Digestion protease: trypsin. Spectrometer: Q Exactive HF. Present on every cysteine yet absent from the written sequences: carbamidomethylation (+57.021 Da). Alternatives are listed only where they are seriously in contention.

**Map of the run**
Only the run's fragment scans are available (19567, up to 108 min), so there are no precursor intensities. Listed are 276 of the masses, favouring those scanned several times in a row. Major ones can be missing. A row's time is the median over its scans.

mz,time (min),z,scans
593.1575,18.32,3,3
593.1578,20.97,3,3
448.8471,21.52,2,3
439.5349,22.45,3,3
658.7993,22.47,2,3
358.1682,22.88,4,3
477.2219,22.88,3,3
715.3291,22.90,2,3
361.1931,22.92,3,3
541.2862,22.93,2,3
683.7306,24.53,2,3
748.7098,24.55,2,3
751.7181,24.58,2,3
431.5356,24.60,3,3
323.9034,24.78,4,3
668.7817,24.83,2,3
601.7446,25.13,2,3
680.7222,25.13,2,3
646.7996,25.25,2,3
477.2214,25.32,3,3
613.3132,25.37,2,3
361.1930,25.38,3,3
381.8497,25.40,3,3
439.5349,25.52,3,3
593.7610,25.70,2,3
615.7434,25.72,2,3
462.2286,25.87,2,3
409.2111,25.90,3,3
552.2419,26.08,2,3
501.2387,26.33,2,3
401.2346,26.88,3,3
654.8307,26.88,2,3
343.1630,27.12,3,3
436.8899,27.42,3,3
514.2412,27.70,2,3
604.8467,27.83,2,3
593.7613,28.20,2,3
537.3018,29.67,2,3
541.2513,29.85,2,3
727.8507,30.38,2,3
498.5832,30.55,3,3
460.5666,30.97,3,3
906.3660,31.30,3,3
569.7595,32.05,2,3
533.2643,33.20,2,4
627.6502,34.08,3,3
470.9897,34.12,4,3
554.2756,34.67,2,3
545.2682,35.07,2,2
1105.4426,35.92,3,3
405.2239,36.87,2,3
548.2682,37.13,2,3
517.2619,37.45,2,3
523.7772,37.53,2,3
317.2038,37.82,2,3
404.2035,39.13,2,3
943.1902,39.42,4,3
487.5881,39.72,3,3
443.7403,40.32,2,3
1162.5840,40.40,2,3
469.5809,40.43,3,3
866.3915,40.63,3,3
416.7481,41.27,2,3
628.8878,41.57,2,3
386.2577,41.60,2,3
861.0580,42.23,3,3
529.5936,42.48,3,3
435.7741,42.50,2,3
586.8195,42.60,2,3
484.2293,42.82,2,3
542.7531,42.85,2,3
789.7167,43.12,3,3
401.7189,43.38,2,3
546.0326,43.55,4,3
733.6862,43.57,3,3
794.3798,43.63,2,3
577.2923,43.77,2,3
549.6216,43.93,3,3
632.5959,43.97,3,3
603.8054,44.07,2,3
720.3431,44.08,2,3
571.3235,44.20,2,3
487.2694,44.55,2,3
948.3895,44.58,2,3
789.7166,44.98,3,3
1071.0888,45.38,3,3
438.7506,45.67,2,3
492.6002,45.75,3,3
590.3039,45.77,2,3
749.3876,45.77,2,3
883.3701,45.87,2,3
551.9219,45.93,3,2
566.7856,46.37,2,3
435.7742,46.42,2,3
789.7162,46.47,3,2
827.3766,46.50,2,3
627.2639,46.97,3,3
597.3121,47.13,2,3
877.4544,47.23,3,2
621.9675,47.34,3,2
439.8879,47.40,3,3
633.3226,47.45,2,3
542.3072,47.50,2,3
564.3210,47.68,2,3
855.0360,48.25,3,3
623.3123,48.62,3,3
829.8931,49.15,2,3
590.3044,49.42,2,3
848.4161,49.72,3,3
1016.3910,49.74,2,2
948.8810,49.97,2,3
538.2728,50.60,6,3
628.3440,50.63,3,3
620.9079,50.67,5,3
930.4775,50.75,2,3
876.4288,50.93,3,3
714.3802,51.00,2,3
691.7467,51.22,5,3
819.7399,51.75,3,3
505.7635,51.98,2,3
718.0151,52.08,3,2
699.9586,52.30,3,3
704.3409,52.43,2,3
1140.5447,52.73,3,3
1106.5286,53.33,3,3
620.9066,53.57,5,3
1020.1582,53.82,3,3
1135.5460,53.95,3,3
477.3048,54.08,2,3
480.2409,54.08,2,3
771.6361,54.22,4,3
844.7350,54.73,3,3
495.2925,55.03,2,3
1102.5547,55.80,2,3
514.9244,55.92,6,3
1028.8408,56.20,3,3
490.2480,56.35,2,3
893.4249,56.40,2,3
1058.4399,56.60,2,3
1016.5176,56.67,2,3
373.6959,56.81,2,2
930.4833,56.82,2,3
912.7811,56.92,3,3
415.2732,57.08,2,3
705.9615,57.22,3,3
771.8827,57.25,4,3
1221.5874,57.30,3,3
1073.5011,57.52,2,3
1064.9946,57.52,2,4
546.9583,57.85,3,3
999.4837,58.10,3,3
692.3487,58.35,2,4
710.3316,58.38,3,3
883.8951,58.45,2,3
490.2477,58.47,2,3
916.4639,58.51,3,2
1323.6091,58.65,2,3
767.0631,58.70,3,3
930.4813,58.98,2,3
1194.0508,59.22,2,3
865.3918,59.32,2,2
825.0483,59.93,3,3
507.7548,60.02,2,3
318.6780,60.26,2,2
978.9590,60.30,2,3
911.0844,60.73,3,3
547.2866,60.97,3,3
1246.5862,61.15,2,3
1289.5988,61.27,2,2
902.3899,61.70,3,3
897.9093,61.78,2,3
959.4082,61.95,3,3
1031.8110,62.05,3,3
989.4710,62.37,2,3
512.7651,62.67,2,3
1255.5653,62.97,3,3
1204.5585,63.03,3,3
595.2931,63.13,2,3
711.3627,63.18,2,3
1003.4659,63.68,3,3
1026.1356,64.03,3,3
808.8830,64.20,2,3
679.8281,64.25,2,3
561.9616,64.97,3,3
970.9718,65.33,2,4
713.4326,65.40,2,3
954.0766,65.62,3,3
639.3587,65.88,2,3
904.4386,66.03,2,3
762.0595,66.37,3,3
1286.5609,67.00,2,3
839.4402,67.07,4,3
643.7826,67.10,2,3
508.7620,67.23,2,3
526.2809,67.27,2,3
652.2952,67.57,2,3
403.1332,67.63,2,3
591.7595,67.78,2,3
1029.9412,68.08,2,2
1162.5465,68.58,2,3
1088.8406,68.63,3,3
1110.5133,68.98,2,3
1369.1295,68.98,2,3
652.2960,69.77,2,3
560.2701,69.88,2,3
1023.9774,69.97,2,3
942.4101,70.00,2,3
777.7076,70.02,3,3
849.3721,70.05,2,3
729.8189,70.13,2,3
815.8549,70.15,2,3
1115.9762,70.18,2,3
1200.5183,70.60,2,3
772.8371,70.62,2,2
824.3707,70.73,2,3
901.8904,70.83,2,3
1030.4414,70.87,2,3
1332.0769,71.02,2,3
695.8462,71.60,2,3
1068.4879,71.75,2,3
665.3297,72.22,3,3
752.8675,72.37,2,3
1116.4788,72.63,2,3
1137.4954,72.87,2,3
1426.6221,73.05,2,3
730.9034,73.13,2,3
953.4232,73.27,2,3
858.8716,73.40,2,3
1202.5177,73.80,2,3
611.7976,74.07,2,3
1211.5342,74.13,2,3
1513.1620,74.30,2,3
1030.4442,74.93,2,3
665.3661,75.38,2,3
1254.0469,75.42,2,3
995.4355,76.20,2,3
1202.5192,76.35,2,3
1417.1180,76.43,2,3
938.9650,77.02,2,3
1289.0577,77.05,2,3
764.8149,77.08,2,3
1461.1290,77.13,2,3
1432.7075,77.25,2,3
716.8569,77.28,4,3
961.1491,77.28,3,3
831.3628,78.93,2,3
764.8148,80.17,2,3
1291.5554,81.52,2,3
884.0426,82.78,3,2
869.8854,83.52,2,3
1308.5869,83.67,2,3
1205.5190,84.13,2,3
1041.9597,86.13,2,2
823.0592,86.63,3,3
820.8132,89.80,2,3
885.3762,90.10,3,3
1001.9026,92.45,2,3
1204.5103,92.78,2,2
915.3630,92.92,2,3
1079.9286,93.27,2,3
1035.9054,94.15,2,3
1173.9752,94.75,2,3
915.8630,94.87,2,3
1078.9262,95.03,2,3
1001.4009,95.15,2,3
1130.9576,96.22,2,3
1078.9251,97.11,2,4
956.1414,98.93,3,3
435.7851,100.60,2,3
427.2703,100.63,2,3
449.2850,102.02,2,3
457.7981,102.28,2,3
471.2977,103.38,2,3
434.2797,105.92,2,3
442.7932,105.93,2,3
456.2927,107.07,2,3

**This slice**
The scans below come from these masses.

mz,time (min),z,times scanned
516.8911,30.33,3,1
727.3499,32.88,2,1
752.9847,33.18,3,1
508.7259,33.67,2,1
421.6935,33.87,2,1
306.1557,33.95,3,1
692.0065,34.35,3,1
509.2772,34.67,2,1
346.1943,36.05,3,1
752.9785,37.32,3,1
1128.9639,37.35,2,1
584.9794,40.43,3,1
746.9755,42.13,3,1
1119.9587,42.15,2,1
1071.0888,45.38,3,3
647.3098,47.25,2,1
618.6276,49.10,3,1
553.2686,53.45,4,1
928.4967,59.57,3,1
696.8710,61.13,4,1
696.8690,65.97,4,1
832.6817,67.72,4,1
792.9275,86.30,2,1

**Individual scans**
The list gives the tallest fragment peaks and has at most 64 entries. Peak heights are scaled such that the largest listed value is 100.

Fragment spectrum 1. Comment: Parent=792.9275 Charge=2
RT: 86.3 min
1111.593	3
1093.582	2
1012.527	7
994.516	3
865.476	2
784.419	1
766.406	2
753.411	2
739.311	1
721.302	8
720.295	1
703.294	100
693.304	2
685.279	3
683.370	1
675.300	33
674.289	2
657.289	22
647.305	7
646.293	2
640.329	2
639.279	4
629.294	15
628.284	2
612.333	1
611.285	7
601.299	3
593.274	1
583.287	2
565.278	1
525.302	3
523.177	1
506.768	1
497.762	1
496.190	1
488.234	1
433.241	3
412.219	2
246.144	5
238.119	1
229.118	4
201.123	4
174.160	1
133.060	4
Ion assignments: y1 +N 133.06; y2 +I 246.14; b2 +DI 229.12; b7 640.33; b8 +L 753.41; b11 +SAT 1012.53; b12 +V 1111.59; b11-H2O 994.52; b12-H2O 1093.58; a2 201.12; a7 612.33; prec-NH3++ 784.42
Leading candidate: DIPSAGVLSATVEVIN (prob. 0.90)

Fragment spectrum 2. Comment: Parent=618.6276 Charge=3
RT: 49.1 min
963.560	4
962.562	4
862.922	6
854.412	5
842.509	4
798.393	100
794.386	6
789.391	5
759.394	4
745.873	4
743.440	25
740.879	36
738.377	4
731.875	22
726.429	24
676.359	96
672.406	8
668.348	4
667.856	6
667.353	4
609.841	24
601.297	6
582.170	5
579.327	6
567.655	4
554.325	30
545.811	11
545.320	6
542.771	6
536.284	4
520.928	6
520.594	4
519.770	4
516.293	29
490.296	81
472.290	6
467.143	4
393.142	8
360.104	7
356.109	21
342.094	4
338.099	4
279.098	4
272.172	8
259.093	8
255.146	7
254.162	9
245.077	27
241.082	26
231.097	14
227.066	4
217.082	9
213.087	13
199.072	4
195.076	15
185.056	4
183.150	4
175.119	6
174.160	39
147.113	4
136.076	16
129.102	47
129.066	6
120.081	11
Ion assignments: y1 +R 175.12; y2 +P 272.17; y4 +PF 516.29; y6 +PI 726.43; y8++ +PR 490.30; y9++ +Q 554.33; y11++ +DE 676.36; y12++ +E 740.88; y13++ +D 798.39; y14++ +E 862.92; b2 +EE 259.09; y2-H2O 254.16; y2-NH3 255.15; y8-NH3 962.56; y9-NH3++ 545.81; y10-H2O++ 609.84; y11-H2O++ 667.35; y12-H2O++ 731.88; y13-H2O++ 789.39; b2-H2O 241.08; b3-H2O 356.11; a2 231.10; internal-ED-CO 217.08; internal-ED-H2O 227.07; internal-ED 245.08; internal-DED-H2O 342.09; internal-DED 360.10; F immonium 120.08; y11-H2O++ isotope 667.86; y8-NH3 isotope 963.56
Leading candidate: EEDEDEQPRPIPFPR (prob. 0.99)

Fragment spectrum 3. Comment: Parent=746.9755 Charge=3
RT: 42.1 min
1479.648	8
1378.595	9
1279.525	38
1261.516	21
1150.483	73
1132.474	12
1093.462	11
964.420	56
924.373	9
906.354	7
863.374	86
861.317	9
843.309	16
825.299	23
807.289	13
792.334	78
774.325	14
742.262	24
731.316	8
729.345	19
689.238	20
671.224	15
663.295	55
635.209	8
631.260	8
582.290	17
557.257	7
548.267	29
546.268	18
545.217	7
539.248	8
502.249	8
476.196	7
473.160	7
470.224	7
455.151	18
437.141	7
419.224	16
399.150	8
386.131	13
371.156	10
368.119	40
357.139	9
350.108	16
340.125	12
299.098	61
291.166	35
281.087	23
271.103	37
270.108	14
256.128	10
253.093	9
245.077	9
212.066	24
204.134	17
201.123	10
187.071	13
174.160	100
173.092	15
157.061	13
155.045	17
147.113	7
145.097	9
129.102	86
Ion assignments: y1 +K 147.11; y2 +G 204.13; y3 +S 291.17; y4 +Q 419.22; y5 +E 548.27; y6 +D 663.30; y7 +E 792.33; y8 +A 863.37; y9 +T 964.42; y10 +E 1093.46; y11 +G 1150.48; y12 +E 1279.53; y13 +V 1378.60; y14 +T 1479.65; b2 +GN[-17.0265] 155.05; b3 +G 212.07; b4 +S 299.10; b5 +S 386.13; b6 +S 473.16; b8 +DT 689.24; b10 +AT 861.32; y1-H2O 129.10; y7-H2O 774.33; y11-H2O 1132.47; y12-H2O 1261.52; y12-H2O++ 631.26; y14-H2O++ 731.32; b4-H2O 281.09; b5-H2O 368.12; b6-H2O 455.15; b8-H2O 671.22; b9-H2O 742.26; b10-H2O 843.31; a4 271.10; internal-TA-CO 145.10; internal-TA 173.09; internal-EG 187.07; internal-TV 201.12; internal-ED 245.08
Leading candidate: GN[-17.0265]GSSSDTATVEGETAEDEQSGK (prob. 0.70)

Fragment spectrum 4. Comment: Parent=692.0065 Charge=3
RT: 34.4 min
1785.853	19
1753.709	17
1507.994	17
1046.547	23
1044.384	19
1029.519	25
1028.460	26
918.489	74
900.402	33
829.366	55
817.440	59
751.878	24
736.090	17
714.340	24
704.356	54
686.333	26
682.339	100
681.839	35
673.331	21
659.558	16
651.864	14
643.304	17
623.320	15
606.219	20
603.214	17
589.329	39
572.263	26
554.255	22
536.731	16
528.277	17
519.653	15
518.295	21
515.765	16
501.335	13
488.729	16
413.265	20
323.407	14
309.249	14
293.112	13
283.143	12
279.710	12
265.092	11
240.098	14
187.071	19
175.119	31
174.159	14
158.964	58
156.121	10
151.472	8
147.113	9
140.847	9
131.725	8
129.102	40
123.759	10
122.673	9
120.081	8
Ion assignments: y1 +K 147.11; y4 +NKE 518.30; y5 +A 589.33; y6 +D 704.36; y7 +I 817.44; y8 +T 918.49; y9 +Q 1046.55; y11++ +AQ 623.32; y14++ +AAD 751.88; b2 +AD 187.07; b6 572.26; b7 +A 643.30; b8 +A 714.34; b9 +D 829.37; b10 +A 900.40; b11 +Q 1028.46; y1-H2O 129.10; y9-NH3 1029.52; b3-H2O 240.10; b6-H2O 554.26; prec-NH3+++ 686.33
Leading candidate: ADADKAAADAQQTIDANKEK (prob. 0.99)

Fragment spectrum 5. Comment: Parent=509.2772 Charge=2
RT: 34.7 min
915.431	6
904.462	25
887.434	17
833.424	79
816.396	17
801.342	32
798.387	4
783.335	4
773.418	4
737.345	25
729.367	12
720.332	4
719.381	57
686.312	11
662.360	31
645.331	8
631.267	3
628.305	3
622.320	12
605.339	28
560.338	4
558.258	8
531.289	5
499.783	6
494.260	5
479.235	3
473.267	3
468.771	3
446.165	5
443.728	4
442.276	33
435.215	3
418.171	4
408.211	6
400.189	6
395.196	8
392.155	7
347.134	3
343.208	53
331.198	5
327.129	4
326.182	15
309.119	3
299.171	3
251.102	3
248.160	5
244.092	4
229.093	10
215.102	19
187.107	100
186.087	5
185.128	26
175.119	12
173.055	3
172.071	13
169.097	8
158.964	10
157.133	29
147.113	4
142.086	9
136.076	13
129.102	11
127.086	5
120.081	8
Ion assignments: y1 +R 175.12; y3 +PA 343.21; y4 +V 442.28; y5 +Y 605.34; y6 +G 662.36; y7 +G 719.38; y8 +N 833.42; y9 +A 904.46; b2 +LA 185.13; b3 +N 299.17; y3-NH3 326.18; y6-NH3 645.33; y8-NH3 816.40; y9-NH3 887.43; a2 157.13; internal-PA 169.10; internal-NG 172.07; internal-AN 186.09; internal-NGG 229.09; internal-NGGY 392.16; Y immonium 136.08
Leading candidate: LANGGYVPAR (prob. 0.99)

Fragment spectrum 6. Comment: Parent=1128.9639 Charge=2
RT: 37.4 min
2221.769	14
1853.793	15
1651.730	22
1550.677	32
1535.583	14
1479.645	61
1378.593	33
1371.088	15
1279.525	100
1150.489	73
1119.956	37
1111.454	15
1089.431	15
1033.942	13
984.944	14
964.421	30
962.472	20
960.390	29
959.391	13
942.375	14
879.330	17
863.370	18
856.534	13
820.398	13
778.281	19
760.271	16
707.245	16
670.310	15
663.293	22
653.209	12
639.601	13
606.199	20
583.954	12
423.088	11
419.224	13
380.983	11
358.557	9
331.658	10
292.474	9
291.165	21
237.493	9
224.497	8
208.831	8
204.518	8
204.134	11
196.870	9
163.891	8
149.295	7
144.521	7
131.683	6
Ion assignments: y2 +GK 204.13; y3 +S 291.17; y4 +Q 419.22; y6 +DE 663.29; y8 +AE 863.37; y9 +T 964.42; y11 +GE 1150.49; y12 +E 1279.53; y13 +V 1378.59; y14 +T 1479.65; y15 +A 1550.68; y16 +T 1651.73; y18 +SD 1853.79; b7 606.20; b8 +T 707.25; b9 +A 778.28; b10 +T 879.33; y21-H2O++ 1033.94; b9-H2O 760.27; b11-H2O 960.39; b12-H2O 1089.43; prec-H2O++ 1119.96
Leading candidate: GN[+0.9840]GSSSDTATVEGETAEDEQSGK (prob. 0.90)

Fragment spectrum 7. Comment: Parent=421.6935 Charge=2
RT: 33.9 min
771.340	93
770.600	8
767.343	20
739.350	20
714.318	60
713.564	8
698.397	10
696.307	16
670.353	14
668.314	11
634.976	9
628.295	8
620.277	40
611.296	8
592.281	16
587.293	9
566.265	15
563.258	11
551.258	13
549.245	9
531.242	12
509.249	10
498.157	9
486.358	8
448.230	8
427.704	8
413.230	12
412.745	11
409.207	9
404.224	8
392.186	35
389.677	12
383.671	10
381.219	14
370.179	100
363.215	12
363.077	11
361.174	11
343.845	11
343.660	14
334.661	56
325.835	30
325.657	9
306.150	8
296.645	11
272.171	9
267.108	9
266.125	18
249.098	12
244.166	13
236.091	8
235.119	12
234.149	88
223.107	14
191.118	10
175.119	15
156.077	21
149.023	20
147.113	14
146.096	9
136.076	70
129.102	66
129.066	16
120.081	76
Ion assignments: y2 +FG 223.11; y5 +RDG 551.26; y6 +Y 714.32; y7 +G 771.34; b2 +AG 129.07; b4 +YR 448.23; b5 +D 563.26; b6 +G 620.28; b7 +F 767.34; y6-H2O 696.31; a6 592.28; a7 739.35; F immonium 120.08; Y immonium 136.08
Leading candidate: AGYRDGFG (prob. 0.99)

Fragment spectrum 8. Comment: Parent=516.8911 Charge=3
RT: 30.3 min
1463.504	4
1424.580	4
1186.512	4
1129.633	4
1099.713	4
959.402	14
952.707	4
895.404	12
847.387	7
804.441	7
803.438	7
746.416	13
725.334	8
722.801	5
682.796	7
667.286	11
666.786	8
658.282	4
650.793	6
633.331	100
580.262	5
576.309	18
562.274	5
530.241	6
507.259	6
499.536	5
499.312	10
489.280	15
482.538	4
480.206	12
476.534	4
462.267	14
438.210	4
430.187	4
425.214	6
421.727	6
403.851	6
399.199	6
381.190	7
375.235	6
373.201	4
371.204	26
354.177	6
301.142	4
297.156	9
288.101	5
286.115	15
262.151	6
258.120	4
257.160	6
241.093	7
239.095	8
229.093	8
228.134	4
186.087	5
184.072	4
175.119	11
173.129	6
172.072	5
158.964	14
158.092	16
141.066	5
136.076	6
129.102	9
Ion assignments: y1 +R 175.12; y2 +S 262.15; y3 +Y 425.21; y4 +H 562.27; y5 +Y 725.33; y7 +SM[+15.9949] 959.40; y7++ 480.21; y9++ +TV 580.26; b2 +NA 186.09; y7-CH4SO 895.40; a2 158.09; Y immonium 136.08
Leading candidate: NAGM[+15.9949]TVSM[+15.9949]YHYSR (prob. 0.95)

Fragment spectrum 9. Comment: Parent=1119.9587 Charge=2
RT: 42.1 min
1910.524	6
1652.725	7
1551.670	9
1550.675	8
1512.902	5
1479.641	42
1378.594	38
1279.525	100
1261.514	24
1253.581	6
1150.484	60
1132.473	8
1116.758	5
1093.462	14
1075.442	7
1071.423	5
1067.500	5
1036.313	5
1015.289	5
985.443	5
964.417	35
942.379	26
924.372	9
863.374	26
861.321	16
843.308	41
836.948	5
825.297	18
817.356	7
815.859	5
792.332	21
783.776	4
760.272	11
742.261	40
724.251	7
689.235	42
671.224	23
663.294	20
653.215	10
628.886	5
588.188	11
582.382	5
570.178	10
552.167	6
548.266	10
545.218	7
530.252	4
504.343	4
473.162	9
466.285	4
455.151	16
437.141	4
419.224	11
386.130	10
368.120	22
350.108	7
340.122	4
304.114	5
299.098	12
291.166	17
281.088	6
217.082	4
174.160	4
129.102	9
Against scan 6, this peptide measures about 18.01 Da lighter. Recurring here: scan 6's y6, y8, y9, y11, y12, y13, y14 and y15. Moved by the same mass: that scan's b7 to 588.19, b8 to 689.24, b9 to 760.27, b10 to 861.32.
Ion assignments: y3 +SGK 291.17; y4 +Q 419.22; y5 +E 548.27; y6 +D 663.29; y7 +E 792.33; y8 +A 863.37; y9 +T 964.42; y10 +E 1093.46; y11 +G 1150.48; y12 +E 1279.53; y13 +V 1378.59; y14 +T 1479.64; y15 +A 1550.68; b4 299.10; b5 +S 386.13; b6 +S 473.16; b7 +D 588.19; b8 +T 689.24; b9 +A 760.27; b10 +T 861.32; y1-H2O 129.10; y5-H2O 530.25; y10-H2O 1075.44; y11-H2O 1132.47; y12-H2O 1261.51; y16-H2O++ 817.36; b4-H2O 281.09; b5-H2O 368.12; b6-H2O 455.15; b7-H2O 570.18; b8-H2O 671.22; b9-H2O 742.26; b10-H2O 843.31; b11-H2O 942.38; b12-H2O 1071.42; internal-DT 217.08; internal-SDT 304.11; y15 isotope 1551.67
Leading candidate: GN[-17.0265]GSSSDTATVEGETAEDEQSGK (prob. 0.70)

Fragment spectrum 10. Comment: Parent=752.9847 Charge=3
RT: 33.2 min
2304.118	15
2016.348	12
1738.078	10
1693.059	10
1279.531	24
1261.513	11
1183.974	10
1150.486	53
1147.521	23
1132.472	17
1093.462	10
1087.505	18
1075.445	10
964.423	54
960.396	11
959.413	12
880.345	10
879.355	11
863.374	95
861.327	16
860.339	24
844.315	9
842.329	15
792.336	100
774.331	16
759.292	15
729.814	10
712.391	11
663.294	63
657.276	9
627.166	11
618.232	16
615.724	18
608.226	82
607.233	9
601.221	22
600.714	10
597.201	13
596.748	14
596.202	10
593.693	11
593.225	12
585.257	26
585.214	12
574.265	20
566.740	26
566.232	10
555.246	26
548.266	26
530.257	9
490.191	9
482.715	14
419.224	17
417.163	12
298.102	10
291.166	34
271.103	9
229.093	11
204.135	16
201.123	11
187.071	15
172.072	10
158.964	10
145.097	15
Ion assignments: y2 +GK 204.14; y3 +S 291.17; y4 +Q 419.22; y5 +E 548.27; y6 +D 663.29; y7 +E 792.34; y8 +A 863.37; y9 +T 964.42; y9++ 482.72; y10 +E 1093.46; y11 +G 1150.49; y12 +E 1279.53; b2 +GN 172.07; b3 +G 229.09; b6 +SSS 490.19; y5-H2O 530.26; y7-H2O 774.33; y10-H2O 1075.45; y11-H2O 1132.47; y11-H2O++ 566.74; y12-H2O 1261.51; b9-H2O 759.29; b10-H2O 860.34; b10-NH3 861.33; b11-H2O 959.41; b11-NH3 960.40; internal-EG 187.07; internal-TV 201.12; internal-EGET 417.16
Leading candidate: GNGSSSDTATVEGETAEDEQSGK via the M+1 peak (prob. 0.99)

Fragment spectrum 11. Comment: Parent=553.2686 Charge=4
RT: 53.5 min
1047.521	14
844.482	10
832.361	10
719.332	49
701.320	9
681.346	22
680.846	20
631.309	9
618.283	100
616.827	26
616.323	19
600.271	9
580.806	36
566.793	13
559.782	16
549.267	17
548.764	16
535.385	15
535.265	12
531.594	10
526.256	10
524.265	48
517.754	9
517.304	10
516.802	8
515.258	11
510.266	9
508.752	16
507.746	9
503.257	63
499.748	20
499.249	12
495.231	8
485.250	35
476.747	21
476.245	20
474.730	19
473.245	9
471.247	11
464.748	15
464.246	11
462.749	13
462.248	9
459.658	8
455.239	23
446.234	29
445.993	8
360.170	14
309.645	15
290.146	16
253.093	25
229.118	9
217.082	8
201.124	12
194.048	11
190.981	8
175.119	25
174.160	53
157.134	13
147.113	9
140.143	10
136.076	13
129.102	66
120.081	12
Ion assignments: y1 +R 175.12; y2 +D 290.15; y4 +GV 446.23; y5 +G 503.26; y6 +N[+0.9840] 618.28; y6++ 309.65; y7 +T 719.33; y7++ 360.17; b2 +DH 253.09; b4 +NK 495.23; b8++ 474.73; b9 +V 1047.52; b9++ 524.27; b10++ +I 580.81; b11++ +A 616.32; b12++ +E 680.85; b14+++ +MT 531.59; y5-H2O 485.25; y6-H2O 600.27; y7-H2O 701.32; y8-H2O 832.36; b9-H2O++ 515.26; prec-H2O++++ 548.76; internal-EV-CO 201.12; internal-TN[+0.9840] 217.08; internal-EV 229.12; b11++ isotope 616.83; b12++ isotope 681.35
Leading candidate: DHNKPVQEVIAEMTN[+0.9840]GGVDR (prob. 0.90)

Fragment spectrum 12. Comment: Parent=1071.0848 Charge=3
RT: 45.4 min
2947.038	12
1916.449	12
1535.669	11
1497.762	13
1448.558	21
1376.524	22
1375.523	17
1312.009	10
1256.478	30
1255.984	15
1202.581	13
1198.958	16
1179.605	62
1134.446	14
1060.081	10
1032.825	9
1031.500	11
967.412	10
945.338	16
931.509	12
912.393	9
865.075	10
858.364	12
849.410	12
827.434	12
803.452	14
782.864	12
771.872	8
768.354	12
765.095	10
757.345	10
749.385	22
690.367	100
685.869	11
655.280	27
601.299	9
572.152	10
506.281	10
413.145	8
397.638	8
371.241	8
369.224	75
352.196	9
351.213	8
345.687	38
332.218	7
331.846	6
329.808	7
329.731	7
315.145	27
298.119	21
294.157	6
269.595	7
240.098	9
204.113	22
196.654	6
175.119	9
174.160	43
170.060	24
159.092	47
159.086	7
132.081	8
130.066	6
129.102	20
Ion assignments: no assignments
Leading candidate: unknown

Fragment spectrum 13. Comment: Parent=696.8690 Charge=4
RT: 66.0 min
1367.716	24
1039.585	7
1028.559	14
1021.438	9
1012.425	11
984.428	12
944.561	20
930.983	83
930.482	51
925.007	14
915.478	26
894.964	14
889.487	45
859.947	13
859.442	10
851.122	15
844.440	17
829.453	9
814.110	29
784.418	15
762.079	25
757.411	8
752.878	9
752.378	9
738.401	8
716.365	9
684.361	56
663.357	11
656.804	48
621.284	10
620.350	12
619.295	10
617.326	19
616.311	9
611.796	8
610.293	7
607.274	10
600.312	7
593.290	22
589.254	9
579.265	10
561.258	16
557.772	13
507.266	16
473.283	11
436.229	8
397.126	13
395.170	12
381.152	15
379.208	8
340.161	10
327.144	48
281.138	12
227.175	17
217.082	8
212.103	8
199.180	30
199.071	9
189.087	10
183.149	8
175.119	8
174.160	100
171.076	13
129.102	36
Ion assignments: y1 +R 175.12; y4 +GLQ 473.28; y5 +F 620.35; y6 +H 757.41; y6++ 379.21; y7 +S 844.44; y8 +A 915.48; y9 +L 1028.56; y12 +PNQ 1367.72; y12++ 684.36; y14++ +SL 784.42; y16++ +PI 889.49; y17++ +A 925.01; y21+++ 738.40; y22+++ +A 762.08; y24+++ +GV 814.11; b2 +N[+0.9840]T 217.08; b2-H2O 199.07; b13-H2O++ 600.31; a2 189.09; internal-PNQ 340.16
Leading candidate: N[+0.9840]TQGVAGLGHAPISLPNQLASHFGLQR (prob. 0.95)

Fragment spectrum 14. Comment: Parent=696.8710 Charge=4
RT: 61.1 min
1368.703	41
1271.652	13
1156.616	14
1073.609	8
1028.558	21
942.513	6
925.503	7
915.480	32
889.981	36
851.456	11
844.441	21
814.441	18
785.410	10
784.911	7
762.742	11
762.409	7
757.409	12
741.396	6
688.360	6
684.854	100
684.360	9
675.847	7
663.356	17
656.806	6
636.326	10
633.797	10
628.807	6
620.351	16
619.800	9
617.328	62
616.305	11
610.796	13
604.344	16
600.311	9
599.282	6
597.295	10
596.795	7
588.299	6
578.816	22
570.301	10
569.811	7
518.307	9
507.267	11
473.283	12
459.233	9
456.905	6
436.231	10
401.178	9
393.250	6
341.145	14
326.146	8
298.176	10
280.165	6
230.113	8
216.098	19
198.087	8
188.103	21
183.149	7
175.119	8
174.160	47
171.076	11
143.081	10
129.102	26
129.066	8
Same precursor as scan 13, but 5 min earlier. A modification may sit on another residue here, which would move the fragments between the two sites. Recurring here: that scan's y1, y4, y5, y6, y7, y8 and y9.
Ion assignments: y1 +R 175.12; y4 +GLQ 473.28; y5 +F 620.35; y6 +H 757.41; y7 +S 844.44; y8 +A 915.48; y9 +L 1028.56; y10 +Q 1156.62; y10++ 578.82; y11 +N[+0.9840] 1271.65; y11++ 636.33; y12 +P 1368.70; y12++ 684.85; y12+++ 456.91; y14++ +SL 784.91; y16++ +PI 889.98; y17++ +A 925.50; y22+++ 762.41; y24+++ +GV 814.44; b2 +NT 216.10; b4 +QG 401.18; b8 741.40; y10-H2O++ 569.81; y10-NH3++ 570.30; y12-H2O++ 675.85; b2-H2O 198.09; b3-H2O 326.15; b10-H2O++ 459.23; b13-NH3++ 600.31; a2 188.10; internal-AG 129.07; internal-TQ 230.11; internal-PIS-H2O 280.17; internal-PIS 298.18; internal-PN[+0.9840]Q 341.15; y22+++ isotope 762.74; y14++ isotope 785.41
Leading candidate: NTQGVAGLGHAPISLPN[+0.9840]QLASHFGLQR (prob. 0.98)

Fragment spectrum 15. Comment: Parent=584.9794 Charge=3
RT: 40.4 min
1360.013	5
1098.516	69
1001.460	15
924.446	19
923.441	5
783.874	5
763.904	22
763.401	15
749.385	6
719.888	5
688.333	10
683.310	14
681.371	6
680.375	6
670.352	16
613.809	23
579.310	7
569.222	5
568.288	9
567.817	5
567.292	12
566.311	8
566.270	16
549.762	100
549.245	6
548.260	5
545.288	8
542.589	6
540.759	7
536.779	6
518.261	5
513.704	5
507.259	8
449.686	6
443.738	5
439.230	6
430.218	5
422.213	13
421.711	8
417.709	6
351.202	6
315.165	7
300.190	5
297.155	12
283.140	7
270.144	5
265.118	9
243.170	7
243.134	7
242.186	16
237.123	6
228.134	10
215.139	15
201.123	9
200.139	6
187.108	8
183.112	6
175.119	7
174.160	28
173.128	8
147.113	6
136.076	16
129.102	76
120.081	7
Ion assignments: y1 +R 175.12; y5 688.33; y8 +PTD 1001.46; y9 +P 1098.52; y9++ 549.76; y10++ +K 613.81; y11++ +I 670.35; y12++ +V 719.89; y13++ +S 763.40; b3 +GGL 228.13; b4 +S 315.17; y9-H2O++ 540.76; b4-H2O 297.16; a3 200.14; internal-LSV 300.19; y13++ isotope 763.90
Leading candidate: GGLSVIKPPTDEQQQR (prob. 0.99)

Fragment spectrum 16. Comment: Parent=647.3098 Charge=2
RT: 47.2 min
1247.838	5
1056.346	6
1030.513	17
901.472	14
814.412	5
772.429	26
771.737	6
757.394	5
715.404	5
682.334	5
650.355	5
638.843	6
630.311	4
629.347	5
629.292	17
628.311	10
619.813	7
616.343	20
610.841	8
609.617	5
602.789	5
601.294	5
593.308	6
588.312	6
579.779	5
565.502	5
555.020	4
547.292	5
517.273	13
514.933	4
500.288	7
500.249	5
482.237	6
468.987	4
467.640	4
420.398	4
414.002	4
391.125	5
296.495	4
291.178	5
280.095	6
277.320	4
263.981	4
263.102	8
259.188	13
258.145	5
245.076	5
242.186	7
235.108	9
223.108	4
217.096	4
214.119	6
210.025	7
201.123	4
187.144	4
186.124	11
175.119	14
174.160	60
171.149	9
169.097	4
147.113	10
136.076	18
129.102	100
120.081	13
Ion assignments: y1 +R 175.12; y4 +NVE 517.27; y5 +V 616.34; y6 +V 715.40; y7 +G 772.43; y8 +E 901.47; y9 +E 1030.51; b2 +FD 263.10; y4-NH3 500.25; a2 235.11; F immonium 120.08
Leading candidate: FDEEGVVNVER via the M+1 peak (prob. 0.99)

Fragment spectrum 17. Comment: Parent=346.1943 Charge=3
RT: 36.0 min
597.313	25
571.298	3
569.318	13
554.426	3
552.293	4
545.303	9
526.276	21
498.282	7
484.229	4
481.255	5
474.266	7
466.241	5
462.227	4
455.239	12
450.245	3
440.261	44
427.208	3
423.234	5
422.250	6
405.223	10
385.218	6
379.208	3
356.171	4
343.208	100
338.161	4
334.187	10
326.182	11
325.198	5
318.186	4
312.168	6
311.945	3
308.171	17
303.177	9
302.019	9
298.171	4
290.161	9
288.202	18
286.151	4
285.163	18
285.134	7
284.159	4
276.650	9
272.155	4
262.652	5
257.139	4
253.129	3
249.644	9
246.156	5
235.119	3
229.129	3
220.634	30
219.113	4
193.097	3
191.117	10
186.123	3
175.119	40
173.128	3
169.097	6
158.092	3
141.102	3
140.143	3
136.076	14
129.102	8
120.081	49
Ion assignments: y1 +R 175.12; y2 +A 246.16; y3 +P 343.21; y4 +P 440.26; y4++ 220.63; b3 +GIH 308.17; b4 +F 455.24; b5 +A 526.28; b6 +A 597.31; y1-NH3 158.09; y2-NH3 229.13; y3-H2O 325.20; y3-NH3 326.18; y4-H2O 422.25; y4-NH3 423.23; b3-H2O 290.16; a5 498.28; a6 569.32; internal-AP-CO 141.10; internal-AP 169.10; internal-FA-CO 191.12; internal-FA 219.11; internal-HF-CO 257.14; internal-HF 285.13; internal-HFA 356.17; internal-HFAA 427.21; F immonium 120.08
Leading candidate: GIHFAAPPAR (prob. 0.99)

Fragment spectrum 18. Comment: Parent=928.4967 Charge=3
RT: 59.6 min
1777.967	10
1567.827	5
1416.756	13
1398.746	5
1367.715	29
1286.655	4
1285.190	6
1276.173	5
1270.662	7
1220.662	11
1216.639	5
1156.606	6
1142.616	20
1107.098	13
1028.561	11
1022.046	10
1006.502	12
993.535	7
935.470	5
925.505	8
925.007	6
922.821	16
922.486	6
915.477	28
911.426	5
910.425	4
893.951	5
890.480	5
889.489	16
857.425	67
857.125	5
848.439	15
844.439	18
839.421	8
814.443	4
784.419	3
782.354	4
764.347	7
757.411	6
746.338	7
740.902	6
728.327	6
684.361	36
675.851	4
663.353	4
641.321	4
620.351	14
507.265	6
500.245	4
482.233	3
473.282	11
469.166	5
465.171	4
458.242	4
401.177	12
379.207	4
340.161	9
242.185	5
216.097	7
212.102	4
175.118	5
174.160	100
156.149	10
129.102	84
Against scan 13, the neutral mass is about 0.98 Da lighter. Shared peaks include scan 13's y7, y8, y9, y12, y12++, y14++, y16++ and y17++. Moved by the same mass: scan 13's b2 to 216.10.
Ion assignments: y1 +R 175.12; y4 +GLQ 473.28; y5 +F 620.35; y6 +H 757.41; y6++ 379.21; y7 +S 844.44; y8 +A 915.48; y8++ 458.24; y9 +L 1028.56; y11 +NQ 1270.66; y12 +P 1367.72; y12++ 684.36; y13++ +L 740.90; y14 +S 1567.83; y14++ 784.42; y16 +PI 1777.97; y16++ 889.49; y17++ +A 925.01; y18++ +H 993.54; y19++ +G 1022.05; y21++ +GL 1107.10; y22++ +A 1142.62; y24++ +GV 1220.66; y26+++ +TQ 890.48; b2 +NT 216.10; b4 +QG 401.18; b5 +V 500.25; b10 935.47; b11 +A 1006.50; b13 +PI 1216.64; b15 +SL 1416.76; y12-NH3++ 675.85; y25-NH3++ 1276.17; b5-H2O 482.23; b14-NH3 1286.66; b15-H2O 1398.75; prec-H2O+++ 922.49; prec-NH3+++ 922.82; internal-PN 212.10; internal-PNQ 340.16; y17++ isotope 925.51
Leading candidate: NTQGVAGLGHAPISLPNQLASHFGLQR (prob. 0.99)

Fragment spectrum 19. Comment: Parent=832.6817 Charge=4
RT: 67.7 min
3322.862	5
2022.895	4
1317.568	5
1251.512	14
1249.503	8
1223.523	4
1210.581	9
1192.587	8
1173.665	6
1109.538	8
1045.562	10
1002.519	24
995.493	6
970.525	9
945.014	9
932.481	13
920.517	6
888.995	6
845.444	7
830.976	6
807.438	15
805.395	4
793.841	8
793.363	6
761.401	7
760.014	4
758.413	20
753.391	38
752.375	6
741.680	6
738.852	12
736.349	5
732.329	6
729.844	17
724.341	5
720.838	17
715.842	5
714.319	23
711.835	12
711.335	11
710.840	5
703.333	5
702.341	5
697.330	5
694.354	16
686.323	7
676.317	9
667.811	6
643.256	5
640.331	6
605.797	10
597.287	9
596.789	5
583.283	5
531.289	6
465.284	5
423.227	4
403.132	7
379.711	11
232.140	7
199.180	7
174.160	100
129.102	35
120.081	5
Ion assignments: y7 758.41; y7++ 379.71; y8 +S 845.44; y8++ 423.23; y9 +S 932.48; y10 +L 1045.56; y11 +K 1173.67; y17++ 945.01; y18++ +D 1002.52; b4 465.28; b9 995.49; b10 +N 1109.54; b11 +T 1210.58; b11++ 605.80; b20+++ 761.40; y18-CH4SO++ 970.53; b11-H2O 1192.59; b11-H2O++ 596.79; b11-NH3++ 597.29; b13-H2O++ 710.84; b13-NH3++ 711.34; a2 199.18; F immonium 120.08; b13-NH3++ isotope 711.84
Leading candidate: IITHPN[+0.9840]FNGNTLDNDIM[+15.9949]LIKLSSPATLNSR via the M+1 peak (prob. 0.85); IITHPNFNGN[+0.9840]TLDNDIM[+15.9949]LIKLSSPATLNSR via the M+1 peak (prob. 0.05)

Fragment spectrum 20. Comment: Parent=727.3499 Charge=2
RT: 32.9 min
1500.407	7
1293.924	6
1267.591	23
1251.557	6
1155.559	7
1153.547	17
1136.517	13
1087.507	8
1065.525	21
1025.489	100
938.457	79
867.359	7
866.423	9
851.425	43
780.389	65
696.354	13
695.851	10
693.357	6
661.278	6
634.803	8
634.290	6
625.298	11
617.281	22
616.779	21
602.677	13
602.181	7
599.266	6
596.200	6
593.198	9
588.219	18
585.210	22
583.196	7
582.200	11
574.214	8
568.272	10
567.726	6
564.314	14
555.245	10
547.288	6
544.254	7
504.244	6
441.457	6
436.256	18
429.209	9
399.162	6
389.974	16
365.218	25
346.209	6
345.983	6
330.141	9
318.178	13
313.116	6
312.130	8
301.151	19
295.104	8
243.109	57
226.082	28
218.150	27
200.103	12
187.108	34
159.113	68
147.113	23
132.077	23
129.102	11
Ion assignments: y1 +K 147.11; y2 +A 218.15; y3 +F 365.22; y4 +A 436.26; y5 +Q 564.31; y6 +E 693.36; y7 +S 780.39; y8 +A 851.43; y9 +S 938.46; y10 +S 1025.49; y11 +Q 1153.55; y12 +N 1267.59; b2 +SV 187.11; b3 +N 301.15; b4 +Q 429.21; y1-H2O 129.10; y5-NH3 547.29; y10-H2O++ 504.24; y11-NH3 1136.52; y11-H2O++ 568.27; y12-H2O++ 625.30; a2 159.11; internal-QA 200.10; internal-NQ 243.11; internal-NQS-H2O 312.13; internal-NQS 330.14
Leading candidate: SVNQSSASEQAFAK (prob. 0.99)

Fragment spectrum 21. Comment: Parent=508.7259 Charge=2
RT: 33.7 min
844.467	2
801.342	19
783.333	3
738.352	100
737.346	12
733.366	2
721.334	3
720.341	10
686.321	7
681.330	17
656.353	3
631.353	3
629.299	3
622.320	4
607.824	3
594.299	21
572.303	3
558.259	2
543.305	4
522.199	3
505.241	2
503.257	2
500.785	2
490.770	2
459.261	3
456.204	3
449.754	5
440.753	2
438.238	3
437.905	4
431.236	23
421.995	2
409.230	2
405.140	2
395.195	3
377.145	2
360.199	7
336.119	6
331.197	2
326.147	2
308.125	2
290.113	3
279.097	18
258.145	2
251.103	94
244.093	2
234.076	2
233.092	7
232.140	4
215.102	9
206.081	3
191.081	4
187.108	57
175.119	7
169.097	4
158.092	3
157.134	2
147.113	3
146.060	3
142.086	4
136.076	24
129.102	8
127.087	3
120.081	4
Ion assignments: y1 +R 175.12; y2 +G 232.14; y3 +Q 360.20; y4 +A 431.24; y5 +Y 594.30; y6 +S 681.33; y7 +G 738.35; b2 +DY 279.10; b3 +G 336.12; y1-NH3 158.09; y7-H2O 720.34; b4-H2O 405.14; a2 251.10; a3 308.13; Y immonium 136.08
Leading candidate: DYGSYAQGR (prob. 0.99)

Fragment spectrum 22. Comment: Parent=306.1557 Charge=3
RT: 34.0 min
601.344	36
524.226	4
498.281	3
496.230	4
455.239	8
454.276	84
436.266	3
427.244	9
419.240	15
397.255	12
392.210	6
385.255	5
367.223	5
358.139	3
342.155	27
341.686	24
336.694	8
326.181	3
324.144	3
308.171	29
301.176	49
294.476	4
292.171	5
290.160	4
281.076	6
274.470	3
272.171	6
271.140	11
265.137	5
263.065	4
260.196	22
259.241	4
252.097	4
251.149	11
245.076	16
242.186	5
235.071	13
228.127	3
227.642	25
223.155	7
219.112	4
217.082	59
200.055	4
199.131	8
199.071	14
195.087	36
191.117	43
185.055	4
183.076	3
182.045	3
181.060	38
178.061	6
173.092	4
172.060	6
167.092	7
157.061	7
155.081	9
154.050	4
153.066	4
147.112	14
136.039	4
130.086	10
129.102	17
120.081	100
Ion assignments: y1 +K 147.11; y2 +L 260.20; y3 +H 397.26; y3++ 199.13; y4 +G 454.28; y4++ 227.64; y5 +F 601.34; y5++ 301.18; y6++ +A 336.69; b2 +DE 245.08; y1-H2O 129.10; y1-NH3 130.09; y2-H2O 242.19; y4-H2O 436.27; y7-H2O++ 392.21; a2 217.08; internal-GH-CO 167.09; internal-AF-CO 191.12; internal-GH 195.09; internal-AF 219.11; internal-HL-CO 223.16; internal-HL 251.15; internal-GHL 308.17; internal-FGH 342.16; internal-FGHL 455.24; F immonium 120.08
Leading candidate: DEAFGHLK (prob. 0.99)

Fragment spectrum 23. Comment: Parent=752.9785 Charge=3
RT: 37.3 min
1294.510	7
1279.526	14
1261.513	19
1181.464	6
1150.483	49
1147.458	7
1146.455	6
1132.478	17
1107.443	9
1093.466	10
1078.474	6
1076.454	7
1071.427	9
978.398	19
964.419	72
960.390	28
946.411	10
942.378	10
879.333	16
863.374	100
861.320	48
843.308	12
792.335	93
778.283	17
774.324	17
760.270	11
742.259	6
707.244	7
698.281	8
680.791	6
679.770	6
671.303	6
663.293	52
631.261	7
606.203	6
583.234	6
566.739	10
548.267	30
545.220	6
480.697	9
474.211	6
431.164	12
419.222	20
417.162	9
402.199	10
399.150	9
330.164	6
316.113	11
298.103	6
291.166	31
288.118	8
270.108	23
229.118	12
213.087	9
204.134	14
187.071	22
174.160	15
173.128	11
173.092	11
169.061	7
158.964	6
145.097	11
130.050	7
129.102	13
The same neutral mass as scan 6, in a different charge state and at about the same time. The peaks in common include scan 6's y2, y3, y4, y6, y8, y9, y11 and y12.
Ion assignments: y2 +GK 204.13; y3 +S 291.17; y4 +Q 419.22; y5 +E 548.27; y6 +D 663.29; y7 +E 792.34; y8 +A 863.37; y9 +T 964.42; y10 +E 1093.47; y11 +G 1150.48; y12 +E 1279.53; b7 606.20; b8 +T 707.24; b9 +A 778.28; b10 +T 879.33; b11 +V 978.40; b12 +E 1107.44; y1-H2O 129.10; y4-NH3 402.20; y7-H2O 774.32; y9-H2O 946.41; y11-H2O 1132.48; y11-H2O++ 566.74; y12-H2O 1261.51; y12-H2O++ 631.26; y13-H2O++ 680.79; b9-H2O 760.27; b10-H2O 861.32; b11-H2O 960.39; b13-H2O 1146.46; internal-TA-CO 145.10; internal-EG-H2O 169.06; internal-TA 173.09; internal-EG 187.07; internal-VE 229.12; internal-DTA-H2O 270.11; internal-DTA 288.12; internal-EGE-H2O 298.10; internal-EGE 316.11; internal-TVE 330.16; internal-EGET 417.16; b13-H2O isotope 1147.46
Leading candidate: GN[+0.9840]GSSSDTATVEGETAEDEQSGK (prob. 0.90)

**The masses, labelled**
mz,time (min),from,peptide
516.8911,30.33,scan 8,NAGM[+15.9949]TVSM[+15.9949]YHYSR
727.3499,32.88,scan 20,SVNQSSASEQAFAK
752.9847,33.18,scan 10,GNGSSSDTATVEGETAEDEQSGK via the M+1 peak
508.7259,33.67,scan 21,DYGSYAQGR
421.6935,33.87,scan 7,AGYRDGFG
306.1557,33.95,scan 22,DEAFGHLK
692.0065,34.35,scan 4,ADADKAAADAQQTIDANKEK
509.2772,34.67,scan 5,LANGGYVPAR
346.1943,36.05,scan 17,GIHFAAPPAR
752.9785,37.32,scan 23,GN[+0.9840]GSSSDTATVEGETAEDEQSGK
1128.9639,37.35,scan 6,GN[+0.9840]GSSSDTATVEGETAEDEQSGK
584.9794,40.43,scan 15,GGLSVIKPPTDEQQQR
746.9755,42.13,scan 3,GN[-17.0265]GSSSDTATVEGETAEDEQSGK (uncertain)
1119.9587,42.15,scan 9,GN[-17.0265]GSSSDTATVEGETAEDEQSGK (uncertain)
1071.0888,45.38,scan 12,unknown
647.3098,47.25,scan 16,FDEEGVVNVER via the M+1 peak
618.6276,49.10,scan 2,EEDEDEQPRPIPFPR
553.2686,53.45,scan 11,DHNKPVQEVIAEMTN[+0.9840]GGVDR
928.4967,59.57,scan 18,NTQGVAGLGHAPISLPNQLASHFGLQR
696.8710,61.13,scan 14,NTQGVAGLGHAPISLPN[+0.9840]QLASHFGLQR
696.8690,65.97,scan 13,N[+0.9840]TQGVAGLGHAPISLPNQLASHFGLQR
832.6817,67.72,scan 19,IITHPN[+0.9840]FNGNTLDNDIM[+15.9949]LIKLSSPATLNSR via the M+1 peak
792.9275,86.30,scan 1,DIPSAGVLSATVEVIN